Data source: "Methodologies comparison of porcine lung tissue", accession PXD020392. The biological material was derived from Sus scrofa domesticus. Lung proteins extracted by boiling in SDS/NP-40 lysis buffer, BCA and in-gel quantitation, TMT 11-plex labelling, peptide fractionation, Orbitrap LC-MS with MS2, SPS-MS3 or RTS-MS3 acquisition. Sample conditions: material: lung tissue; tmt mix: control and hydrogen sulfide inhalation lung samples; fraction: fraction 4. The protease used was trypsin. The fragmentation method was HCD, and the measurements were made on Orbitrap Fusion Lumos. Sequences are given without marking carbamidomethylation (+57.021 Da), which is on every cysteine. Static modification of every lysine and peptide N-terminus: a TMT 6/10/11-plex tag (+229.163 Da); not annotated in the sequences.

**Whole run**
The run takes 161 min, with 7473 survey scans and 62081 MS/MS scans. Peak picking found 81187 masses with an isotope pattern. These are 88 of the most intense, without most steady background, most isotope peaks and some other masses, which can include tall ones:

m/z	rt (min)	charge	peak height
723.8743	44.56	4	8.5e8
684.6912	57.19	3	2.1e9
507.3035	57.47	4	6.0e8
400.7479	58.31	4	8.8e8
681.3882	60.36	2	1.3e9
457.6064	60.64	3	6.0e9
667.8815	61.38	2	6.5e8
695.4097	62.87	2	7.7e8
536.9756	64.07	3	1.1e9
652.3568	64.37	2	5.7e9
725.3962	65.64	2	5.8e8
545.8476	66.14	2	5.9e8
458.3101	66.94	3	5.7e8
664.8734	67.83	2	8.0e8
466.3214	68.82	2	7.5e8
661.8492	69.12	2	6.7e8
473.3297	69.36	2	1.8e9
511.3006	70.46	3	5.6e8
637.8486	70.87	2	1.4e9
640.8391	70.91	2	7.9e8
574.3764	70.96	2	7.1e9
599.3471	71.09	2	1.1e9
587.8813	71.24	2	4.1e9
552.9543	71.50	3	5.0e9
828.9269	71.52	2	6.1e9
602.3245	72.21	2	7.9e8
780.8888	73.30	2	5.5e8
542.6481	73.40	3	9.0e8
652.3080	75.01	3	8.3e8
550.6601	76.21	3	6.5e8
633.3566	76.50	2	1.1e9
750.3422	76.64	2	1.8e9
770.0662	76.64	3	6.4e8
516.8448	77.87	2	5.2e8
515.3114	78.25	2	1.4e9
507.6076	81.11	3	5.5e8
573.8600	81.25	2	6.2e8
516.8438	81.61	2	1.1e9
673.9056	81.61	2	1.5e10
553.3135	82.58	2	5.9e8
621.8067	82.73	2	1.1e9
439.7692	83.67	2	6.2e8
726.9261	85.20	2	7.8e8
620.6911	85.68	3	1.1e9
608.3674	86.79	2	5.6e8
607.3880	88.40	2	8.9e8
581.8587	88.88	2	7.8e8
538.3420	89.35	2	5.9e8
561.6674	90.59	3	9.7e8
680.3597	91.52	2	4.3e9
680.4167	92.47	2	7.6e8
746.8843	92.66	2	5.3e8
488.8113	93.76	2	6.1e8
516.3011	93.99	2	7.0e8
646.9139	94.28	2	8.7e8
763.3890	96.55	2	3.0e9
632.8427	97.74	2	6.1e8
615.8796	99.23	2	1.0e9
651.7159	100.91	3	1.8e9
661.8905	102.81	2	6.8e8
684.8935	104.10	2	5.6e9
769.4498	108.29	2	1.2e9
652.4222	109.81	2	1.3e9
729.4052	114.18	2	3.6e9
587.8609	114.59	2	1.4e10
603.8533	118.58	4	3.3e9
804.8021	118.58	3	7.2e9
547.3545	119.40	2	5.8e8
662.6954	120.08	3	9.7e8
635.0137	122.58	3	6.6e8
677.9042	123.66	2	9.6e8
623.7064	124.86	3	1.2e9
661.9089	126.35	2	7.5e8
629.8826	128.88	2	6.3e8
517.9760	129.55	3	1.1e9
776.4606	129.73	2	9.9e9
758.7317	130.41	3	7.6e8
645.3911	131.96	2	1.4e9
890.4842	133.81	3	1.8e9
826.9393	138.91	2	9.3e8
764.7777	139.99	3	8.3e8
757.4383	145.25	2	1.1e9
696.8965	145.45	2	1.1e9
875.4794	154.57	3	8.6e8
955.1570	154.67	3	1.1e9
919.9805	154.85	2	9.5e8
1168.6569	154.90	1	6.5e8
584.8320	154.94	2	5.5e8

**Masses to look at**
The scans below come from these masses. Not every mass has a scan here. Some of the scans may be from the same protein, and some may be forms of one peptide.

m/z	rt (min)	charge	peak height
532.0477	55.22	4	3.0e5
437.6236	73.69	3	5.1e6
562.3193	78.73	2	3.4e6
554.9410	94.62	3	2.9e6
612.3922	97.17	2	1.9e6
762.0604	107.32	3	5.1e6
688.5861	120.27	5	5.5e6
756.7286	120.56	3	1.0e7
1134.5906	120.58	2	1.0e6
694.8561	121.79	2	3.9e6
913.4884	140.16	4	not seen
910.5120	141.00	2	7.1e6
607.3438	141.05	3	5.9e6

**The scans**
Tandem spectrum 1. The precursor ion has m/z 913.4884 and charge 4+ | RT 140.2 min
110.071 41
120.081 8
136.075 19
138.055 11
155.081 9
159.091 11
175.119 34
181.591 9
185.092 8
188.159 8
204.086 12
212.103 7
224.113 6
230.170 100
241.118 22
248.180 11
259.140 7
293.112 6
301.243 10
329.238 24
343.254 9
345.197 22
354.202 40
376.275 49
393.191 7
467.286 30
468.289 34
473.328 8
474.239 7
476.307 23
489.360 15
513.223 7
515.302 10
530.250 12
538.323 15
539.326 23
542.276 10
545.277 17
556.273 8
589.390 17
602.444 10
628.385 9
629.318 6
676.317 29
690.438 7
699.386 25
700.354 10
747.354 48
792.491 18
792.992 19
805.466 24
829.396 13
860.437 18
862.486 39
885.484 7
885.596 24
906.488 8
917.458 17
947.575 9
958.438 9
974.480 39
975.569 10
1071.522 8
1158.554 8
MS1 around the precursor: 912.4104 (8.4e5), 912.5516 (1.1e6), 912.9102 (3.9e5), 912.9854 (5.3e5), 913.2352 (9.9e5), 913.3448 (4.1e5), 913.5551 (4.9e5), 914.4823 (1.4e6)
Fragment matches:
* 110.071 = Imm-H
* 159.091 = Imm-W
* 230.170 = tag ion
* 345.197 = b1
* 376.275 = y1
* 474.239 = b2
* 489.360 = y2
* 545.277 = b3
* 556.273 = b9^2
* 602.444 = y3
* 676.317 = b4
* 699.386 = internal DPEK
* 747.354 = b5
* 792.491 = y10^2
* 792.992 = y10^2 13C
* 860.437 = b6
* 885.596 = y6
* 917.458 = b7
* 974.480 = b8
Ranked matches: {"DEAMAIGGHWSPSLDGPDPEKDPSVLIK selected as M+2": "99%"}
Source protein: Cell division cycle and apoptosis regulator protein 1 (CCAR1, A0A0B8RTV6)

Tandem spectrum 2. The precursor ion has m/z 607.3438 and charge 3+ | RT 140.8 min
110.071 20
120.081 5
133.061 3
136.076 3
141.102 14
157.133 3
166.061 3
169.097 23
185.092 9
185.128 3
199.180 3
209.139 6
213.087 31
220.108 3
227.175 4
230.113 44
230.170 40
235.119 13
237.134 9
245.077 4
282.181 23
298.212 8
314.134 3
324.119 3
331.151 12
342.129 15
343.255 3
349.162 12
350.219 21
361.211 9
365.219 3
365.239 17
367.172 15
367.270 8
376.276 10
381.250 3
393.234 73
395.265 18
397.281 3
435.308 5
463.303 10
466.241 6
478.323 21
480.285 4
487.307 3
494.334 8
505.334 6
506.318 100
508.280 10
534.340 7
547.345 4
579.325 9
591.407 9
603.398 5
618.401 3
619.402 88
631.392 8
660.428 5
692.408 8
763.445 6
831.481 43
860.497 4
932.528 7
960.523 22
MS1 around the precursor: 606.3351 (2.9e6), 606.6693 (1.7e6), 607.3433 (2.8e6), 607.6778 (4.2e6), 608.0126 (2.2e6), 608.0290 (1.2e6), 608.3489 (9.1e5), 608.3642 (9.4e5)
Fragment matches:
* 110.071 = Imm-H
* 133.061 = y1
* 136.076 = Imm-Y
* 141.102 = internal PA-CO
* 157.133 = internal AI-CO
* 169.097 = internal PA
* 185.128 = internal AI
* 199.180 = internal IL-CO
* 209.139 = internal VH-CO
* 213.087 = y2-NH3
* 227.175 = internal IL
* 230.113 = y2
* 230.170 = tag ion
* 235.119 = internal HP
* 237.134 = internal VH
* 245.077 = internal DE
* 282.181 = internal PAI
* 298.212 = internal AII
* 324.119 = internal PDE-H2O
* 342.129 = internal PDE
* 349.162 = y3-H2O
* 350.219 = internal IVH
* 365.239 = a1
* 367.172 = y3
* 393.234 = b1
* 395.265 = internal PAII
* 397.281 = internal AIIV
* 463.303 = internal IIVH
* 466.241 = y4
* 478.323 = a2
* 494.334 = internal PAIIV
* 506.318 = b2
* 579.325 = y5
* 591.407 = a3
* 619.402 = b3
* 631.392 = internal PAIIVH
* 692.408 = y6
* 763.445 = y7
* 831.481 = b5
* 860.497 = y8
* 932.528 = a6
* 960.523 = b6
Ranked matches: {"YILPDEPAIIVHPN": "99%"}
Source protein: Cell division cycle and apoptosis regulator protein 1 (CCAR1, A0A0B8RTV6)

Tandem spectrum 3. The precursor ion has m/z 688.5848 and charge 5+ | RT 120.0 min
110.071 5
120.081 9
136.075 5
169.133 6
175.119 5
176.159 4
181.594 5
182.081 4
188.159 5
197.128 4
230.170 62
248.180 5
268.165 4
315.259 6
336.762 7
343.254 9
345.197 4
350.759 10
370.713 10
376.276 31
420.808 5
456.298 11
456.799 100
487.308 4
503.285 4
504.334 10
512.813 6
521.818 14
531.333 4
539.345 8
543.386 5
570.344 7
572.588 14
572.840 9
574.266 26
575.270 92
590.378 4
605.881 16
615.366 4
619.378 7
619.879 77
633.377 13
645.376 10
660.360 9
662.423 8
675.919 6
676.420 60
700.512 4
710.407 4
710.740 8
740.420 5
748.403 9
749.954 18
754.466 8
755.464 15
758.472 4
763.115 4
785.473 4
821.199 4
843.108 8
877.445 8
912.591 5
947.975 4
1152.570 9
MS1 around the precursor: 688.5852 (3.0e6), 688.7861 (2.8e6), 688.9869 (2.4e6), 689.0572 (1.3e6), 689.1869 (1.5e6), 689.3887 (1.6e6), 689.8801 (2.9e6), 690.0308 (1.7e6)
Fragment matches: nothing assigned
Ranked matches: none found

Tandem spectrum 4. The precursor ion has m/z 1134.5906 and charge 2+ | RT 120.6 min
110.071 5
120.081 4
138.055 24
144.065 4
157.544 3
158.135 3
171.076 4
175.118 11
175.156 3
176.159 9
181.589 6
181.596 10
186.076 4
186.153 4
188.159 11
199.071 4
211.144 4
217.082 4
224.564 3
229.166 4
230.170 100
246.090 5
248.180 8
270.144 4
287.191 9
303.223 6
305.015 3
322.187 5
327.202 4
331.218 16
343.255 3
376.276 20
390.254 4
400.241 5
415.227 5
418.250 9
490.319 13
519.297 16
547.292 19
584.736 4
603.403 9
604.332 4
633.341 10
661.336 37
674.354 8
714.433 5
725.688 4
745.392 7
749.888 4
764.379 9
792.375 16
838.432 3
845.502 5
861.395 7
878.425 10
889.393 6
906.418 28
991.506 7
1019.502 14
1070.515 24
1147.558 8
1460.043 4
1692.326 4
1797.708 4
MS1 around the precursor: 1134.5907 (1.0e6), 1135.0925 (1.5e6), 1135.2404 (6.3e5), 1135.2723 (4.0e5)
Fragment matches:
* 120.081 = Imm-F
* 230.170 = tag ion
* 303.223 = a1
* 331.218 = b1
* 376.276 = y1
* 390.254 = a2
* 400.241 = b2-H2O
* 418.250 = b2
* 490.319 = y2
* 519.297 = a3
* 547.292 = b3
* 603.403 = y3
* 633.341 = a4
* 661.336 = b4
* 714.433 = y4-NH3
* 764.379 = a5
* 792.375 = b5
* 845.502 = y5
* 878.425 = a6
* 889.393 = b6-NH3
* 906.418 = b6
* 991.506 = a7
* 1019.502 = b7
* 1147.558 = b8
Ranked matches: {"TSENMNLQFENQLNK": "99%"}
Source protein: Cell division cycle and apoptosis regulator protein 1 (CCAR1, A0A0B8RTV6)

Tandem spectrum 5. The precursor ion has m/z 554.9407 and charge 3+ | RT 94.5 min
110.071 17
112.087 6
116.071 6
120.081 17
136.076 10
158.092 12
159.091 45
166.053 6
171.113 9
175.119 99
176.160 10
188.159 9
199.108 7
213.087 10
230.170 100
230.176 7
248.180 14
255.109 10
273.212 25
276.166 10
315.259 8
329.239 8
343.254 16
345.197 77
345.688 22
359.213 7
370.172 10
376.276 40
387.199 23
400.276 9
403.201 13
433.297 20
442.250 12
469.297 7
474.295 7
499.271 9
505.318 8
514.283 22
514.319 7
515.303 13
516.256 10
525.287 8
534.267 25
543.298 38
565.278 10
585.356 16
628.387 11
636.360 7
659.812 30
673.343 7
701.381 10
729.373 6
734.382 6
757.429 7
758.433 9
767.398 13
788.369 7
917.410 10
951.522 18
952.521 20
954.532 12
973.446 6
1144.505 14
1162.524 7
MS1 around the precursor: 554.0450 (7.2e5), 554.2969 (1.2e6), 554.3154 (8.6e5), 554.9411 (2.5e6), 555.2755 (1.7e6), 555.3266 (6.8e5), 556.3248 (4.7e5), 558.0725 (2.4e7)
Fragment matches:
* 112.087 = Imm-R-NH3
* 120.081 = Imm-F
* 158.092 = y1-NH3
* 159.091 = Imm-W
* 171.113 = internal PT-CO
* 175.119 = y1
* 199.108 = internal PT
* 213.087 = internal PD
* 230.170 = tag ion
* 345.197 = b1
* 345.688 = y5^2
* 370.172 = y3-NH3
* 387.199 = y3
* 403.201 = y6^2
* 442.250 = b2
* 515.303 = a3
* 516.256 = y4-H2O
* 525.287 = b3-H2O
* 534.267 = y4
* 543.298 = b3
* 565.278 = b7^2
* 659.812 = y10^2
* 673.343 = y5-NH3
* 701.381 = a4
* 729.373 = b4
* 788.369 = y6-NH3
* 917.410 = y7-NH3
* 973.446 = b6
Ranked matches: {"DPTWEDRFPDR": "99%"}
Source protein: All-trans-retinol 13,14-reductase (RETSAT, A0A8D1LV44)

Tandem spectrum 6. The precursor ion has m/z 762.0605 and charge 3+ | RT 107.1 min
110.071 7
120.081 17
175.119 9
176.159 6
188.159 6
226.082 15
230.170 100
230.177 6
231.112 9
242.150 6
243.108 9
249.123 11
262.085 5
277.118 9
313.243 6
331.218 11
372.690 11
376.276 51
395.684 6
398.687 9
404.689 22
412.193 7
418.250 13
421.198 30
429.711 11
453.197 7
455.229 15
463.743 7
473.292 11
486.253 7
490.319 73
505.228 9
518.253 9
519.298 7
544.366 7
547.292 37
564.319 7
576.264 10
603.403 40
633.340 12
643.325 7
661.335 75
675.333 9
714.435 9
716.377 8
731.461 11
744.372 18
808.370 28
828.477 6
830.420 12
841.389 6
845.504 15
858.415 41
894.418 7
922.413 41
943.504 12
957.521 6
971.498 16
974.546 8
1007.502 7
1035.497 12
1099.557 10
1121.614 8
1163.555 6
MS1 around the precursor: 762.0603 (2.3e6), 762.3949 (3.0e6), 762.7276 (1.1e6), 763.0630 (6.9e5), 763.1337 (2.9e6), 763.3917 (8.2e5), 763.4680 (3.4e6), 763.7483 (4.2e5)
Compared with scan 4, this peptide measures about 15.99 Da heavier. The peaks in common include that scan's b1, b2, b3, b4, y1, y2, y3 and y5. Moved by the same mass: that scan's b5 to 808.370, b6 to 922.413, b7 to 1035.497, b8 to 1163.555.
Fragment matches:
* 120.081 = Imm-F
* 230.170 = tag ion
* 242.150 = internal LQ
* 243.108 = internal NQ
* 249.123 = internal FE-CO
* 262.085 = internal NM[Oxidation]
* 277.118 = internal FE
* 331.218 = b1
* 376.276 = y1
* 418.250 = b2
* 473.292 = y2-NH3
* 490.319 = y2
* 519.298 = a3
* 547.292 = b3
* 603.403 = y3
* 633.340 = a4
* 643.325 = b4-H2O
* 661.335 = b4
* 714.435 = y4-NH3
* 731.461 = y4
* 744.372 = b5-CH4SO
* 808.370 = b5
* 828.477 = y5-NH3
* 845.504 = y5
* 858.415 = b6-CH4SO
* 894.418 = a6
* 922.413 = b6
* 957.521 = y6-NH3
* 971.498 = b7-CH4SO
* 974.546 = y6
* 1007.502 = a7
* 1035.497 = b7
* 1099.557 = b8-CH4SO
* 1121.614 = y7
* 1163.555 = b8
Ranked matches: {"TSENM[Oxidation]NLQFENQLNK": "99%"}
Source protein: Cell division cycle and apoptosis regulator protein 1 (CCAR1, A0A0B8RTV6)

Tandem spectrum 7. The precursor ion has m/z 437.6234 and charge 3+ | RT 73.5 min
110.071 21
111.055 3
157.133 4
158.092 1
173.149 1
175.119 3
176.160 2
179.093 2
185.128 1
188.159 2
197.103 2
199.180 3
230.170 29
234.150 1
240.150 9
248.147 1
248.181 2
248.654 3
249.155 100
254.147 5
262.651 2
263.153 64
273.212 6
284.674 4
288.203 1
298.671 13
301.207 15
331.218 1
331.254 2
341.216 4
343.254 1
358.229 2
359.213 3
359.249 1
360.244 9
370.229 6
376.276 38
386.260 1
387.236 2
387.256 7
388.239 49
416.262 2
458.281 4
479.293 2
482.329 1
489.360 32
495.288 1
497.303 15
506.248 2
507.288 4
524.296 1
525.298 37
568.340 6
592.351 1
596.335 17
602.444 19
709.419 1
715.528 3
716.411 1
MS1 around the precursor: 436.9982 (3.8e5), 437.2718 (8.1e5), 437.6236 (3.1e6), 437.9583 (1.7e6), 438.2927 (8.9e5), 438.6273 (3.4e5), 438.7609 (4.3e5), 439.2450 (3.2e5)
Fragment matches:
* 110.071 = Imm-H
* 157.133 = internal AI-CO
* 185.128 = internal AI
* 230.170 = tag ion
* 254.147 = b3-H2O^2
* 263.153 = b3^2
* 273.212 = a1
* 298.671 = b4^2
* 301.207 = b1
* 359.249 = y1-NH3
* 360.244 = a2
* 370.229 = b2-H2O
* 376.276 = y1
* 388.239 = b2
* 489.360 = y2
* 497.303 = a3
* 507.288 = b3-H2O
* 525.298 = b3
* 568.340 = a4
* 596.335 = b4
* 602.444 = y3
* 709.419 = b5
* 715.528 = y4
Ranked matches: {"ASHAILLK": "99%"}
Source protein: All-trans-retinol 13,14-reductase (RETSAT, A0A8D1LV44)

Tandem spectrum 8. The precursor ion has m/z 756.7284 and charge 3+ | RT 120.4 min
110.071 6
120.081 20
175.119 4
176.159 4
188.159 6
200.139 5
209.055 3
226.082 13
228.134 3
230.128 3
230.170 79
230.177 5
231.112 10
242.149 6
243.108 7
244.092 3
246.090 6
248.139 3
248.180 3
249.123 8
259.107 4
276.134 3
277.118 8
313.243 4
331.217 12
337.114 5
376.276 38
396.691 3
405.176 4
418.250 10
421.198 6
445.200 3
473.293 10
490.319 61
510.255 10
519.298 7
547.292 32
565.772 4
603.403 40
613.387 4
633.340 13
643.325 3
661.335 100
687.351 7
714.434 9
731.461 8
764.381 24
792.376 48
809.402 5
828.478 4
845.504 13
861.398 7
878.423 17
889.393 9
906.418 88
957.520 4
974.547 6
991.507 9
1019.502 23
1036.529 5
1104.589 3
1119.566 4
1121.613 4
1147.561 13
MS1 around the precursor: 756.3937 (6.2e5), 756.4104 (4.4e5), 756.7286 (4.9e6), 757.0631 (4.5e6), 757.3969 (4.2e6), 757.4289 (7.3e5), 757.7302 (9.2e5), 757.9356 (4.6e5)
Same neutral mass as scan 4, in a different charge state and at about the same time. Recurring here: that scan's b5, b6, b7, b8, y1, y2, y3 and y5.
Fragment matches:
* 120.081 = Imm-F
* 200.139 = internal NL-CO
* 226.082 = internal EN-H2O
* 228.134 = internal NL
* 230.170 = tag ion
* 242.149 = internal LQ
* 243.108 = internal NQ
* 244.092 = internal EN
* 246.090 = internal NM
* 248.139 = internal QF-CO
* 249.123 = internal FE-CO
* 259.107 = internal FE-H2O
* 276.134 = internal QF
* 277.118 = internal FE
* 331.217 = b1
* 376.276 = y1
* 405.176 = internal QFE
* 418.250 = b2
* 473.293 = y2-NH3
* 490.319 = y2
* 519.298 = a3
* 547.292 = b3
* 603.403 = y3
* 633.340 = a4
* 643.325 = b4-H2O
* 661.335 = b4
* 714.434 = y4-NH3
* 731.461 = y4
* 764.381 = a5
* 792.376 = b5
* 828.478 = y5-NH3
* 845.504 = y5
* 878.423 = a6
* 889.393 = b6-NH3
* 906.418 = b6
* 957.520 = y6-NH3
* 974.547 = y6
* 991.507 = a7
* 1019.502 = b7
* 1104.589 = y7-NH3
* 1119.566 = a8
* 1121.613 = y7
* 1147.561 = b8
Ranked matches: {"TSENMNLQFENQLNK": "99%"}
Source protein: Cell division cycle and apoptosis regulator protein 1 (CCAR1, A0A0B8RTV6)

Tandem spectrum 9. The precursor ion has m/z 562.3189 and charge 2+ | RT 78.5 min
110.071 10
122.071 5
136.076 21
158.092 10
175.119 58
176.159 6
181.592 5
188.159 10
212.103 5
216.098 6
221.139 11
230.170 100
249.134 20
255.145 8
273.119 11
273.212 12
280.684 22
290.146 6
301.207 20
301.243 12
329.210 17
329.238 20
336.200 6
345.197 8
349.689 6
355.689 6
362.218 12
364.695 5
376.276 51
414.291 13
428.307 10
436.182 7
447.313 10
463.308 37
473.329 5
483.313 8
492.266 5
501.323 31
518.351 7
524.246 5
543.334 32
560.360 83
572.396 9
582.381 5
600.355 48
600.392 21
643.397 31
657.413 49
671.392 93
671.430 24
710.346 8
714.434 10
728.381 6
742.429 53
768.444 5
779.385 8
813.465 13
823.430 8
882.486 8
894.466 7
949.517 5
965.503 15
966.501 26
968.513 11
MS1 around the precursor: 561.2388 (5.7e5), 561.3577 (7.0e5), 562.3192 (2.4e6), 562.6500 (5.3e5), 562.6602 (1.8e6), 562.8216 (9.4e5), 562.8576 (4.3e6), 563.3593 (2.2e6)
Fragment matches:
* 136.076 = Imm-Y
* 158.092 = y1-NH3
* 175.119 = y1
* 230.170 = tag ion
* 273.119 = y2-NH3
* 273.212 = a1
* 290.146 = y2
* 301.207 = b1
* 414.291 = b2
* 436.182 = y3-NH3
* 473.329 = a3
* 483.313 = b3-H2O
* 501.323 = b3
* 524.246 = y4
* 572.396 = a4
* 582.381 = b4-H2O
* 600.392 = b4
* 671.430 = b5
* 710.346 = y6
* 823.430 = y7
* 949.517 = b7
Ranked matches: {"ALSVAYDR": "99%"}
Source protein: Tyrosine-protein kinase SYK (SYK, Q00655)

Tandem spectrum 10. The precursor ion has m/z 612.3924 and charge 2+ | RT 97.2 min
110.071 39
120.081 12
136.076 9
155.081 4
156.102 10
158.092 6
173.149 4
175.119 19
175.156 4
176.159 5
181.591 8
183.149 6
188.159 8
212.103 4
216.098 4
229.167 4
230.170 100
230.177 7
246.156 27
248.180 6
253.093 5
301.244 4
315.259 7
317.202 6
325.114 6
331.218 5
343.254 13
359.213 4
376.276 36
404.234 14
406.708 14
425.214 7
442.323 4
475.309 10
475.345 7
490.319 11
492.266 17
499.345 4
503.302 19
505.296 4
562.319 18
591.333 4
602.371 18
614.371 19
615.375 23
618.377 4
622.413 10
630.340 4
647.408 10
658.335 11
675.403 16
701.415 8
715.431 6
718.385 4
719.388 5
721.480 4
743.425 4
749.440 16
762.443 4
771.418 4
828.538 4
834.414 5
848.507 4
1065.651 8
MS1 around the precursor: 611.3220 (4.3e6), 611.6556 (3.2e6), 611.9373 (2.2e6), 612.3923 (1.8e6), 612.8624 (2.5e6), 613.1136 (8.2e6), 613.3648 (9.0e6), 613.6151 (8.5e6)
Fragment matches:
* 120.081 = Imm-F
* 230.170 = tag ion
* 317.202 = b1
* 376.276 = y1
* 404.234 = b2
* 475.309 = a3
* 475.345 = y2
* 503.302 = b3
* 602.371 = b4
* 622.413 = y3
* 721.480 = y4
* 749.440 = b5
* 848.507 = b6
Ranked matches: {"SSVVFVK": "99%"}
Source protein: Lipoprotein lipase (LPL, P49923)

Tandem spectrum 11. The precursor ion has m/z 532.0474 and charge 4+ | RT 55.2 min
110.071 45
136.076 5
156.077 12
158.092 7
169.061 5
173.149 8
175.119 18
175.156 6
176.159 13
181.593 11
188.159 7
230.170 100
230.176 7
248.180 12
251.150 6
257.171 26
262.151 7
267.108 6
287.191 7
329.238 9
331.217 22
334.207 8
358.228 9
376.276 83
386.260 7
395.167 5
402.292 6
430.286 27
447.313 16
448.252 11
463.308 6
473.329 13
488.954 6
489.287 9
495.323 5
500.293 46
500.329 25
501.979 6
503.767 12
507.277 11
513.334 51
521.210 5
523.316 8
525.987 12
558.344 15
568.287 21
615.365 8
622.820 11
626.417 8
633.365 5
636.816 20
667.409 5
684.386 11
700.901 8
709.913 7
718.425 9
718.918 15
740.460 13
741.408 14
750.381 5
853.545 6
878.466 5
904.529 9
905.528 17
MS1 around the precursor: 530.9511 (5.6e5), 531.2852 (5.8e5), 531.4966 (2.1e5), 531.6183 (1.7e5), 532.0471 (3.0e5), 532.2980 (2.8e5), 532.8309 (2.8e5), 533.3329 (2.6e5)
Fragment matches: nothing assigned
Ranked matches: unidentified

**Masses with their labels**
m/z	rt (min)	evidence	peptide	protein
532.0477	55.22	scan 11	unknown	-
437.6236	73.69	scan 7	ASHAILLK	RETSAT
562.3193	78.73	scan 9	ALSVAYDR	SYK
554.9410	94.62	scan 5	DPTWEDRFPDR	RETSAT
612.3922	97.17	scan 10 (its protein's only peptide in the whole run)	SSVVFVK	LPL (rests on one peptide)
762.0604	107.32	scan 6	TSENM[Oxidation]NLQFENQLNK	CCAR1
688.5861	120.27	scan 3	unknown	-
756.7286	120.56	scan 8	TSENMNLQFENQLNK	CCAR1
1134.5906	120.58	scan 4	TSENMNLQFENQLNK	CCAR1
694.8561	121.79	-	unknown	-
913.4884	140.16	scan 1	DEAMAIGGHWSPSLDGPDPEKDPSVLIK selected as M+2	CCAR1
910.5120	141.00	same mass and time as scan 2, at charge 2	YILPDEPAIIVHPN	CCAR1
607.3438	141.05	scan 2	YILPDEPAIIVHPN	CCAR1

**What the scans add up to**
- Scans 1, 2, 4, 6 and 8: 3 peptides of Cell division cycle and apoptosis regulator protein 1 (CCAR1, A0A0B8RTV6). These scans cover residues 495-522, 721-734 and 1099-1113 of its 1150 residues.
- Scans 5 and 7: 2 peptides of All-trans-retinol 13,14-reductase (RETSAT, A0A8D1LV44). These scans cover residues 204-211 and 446-456 of its 612 residues.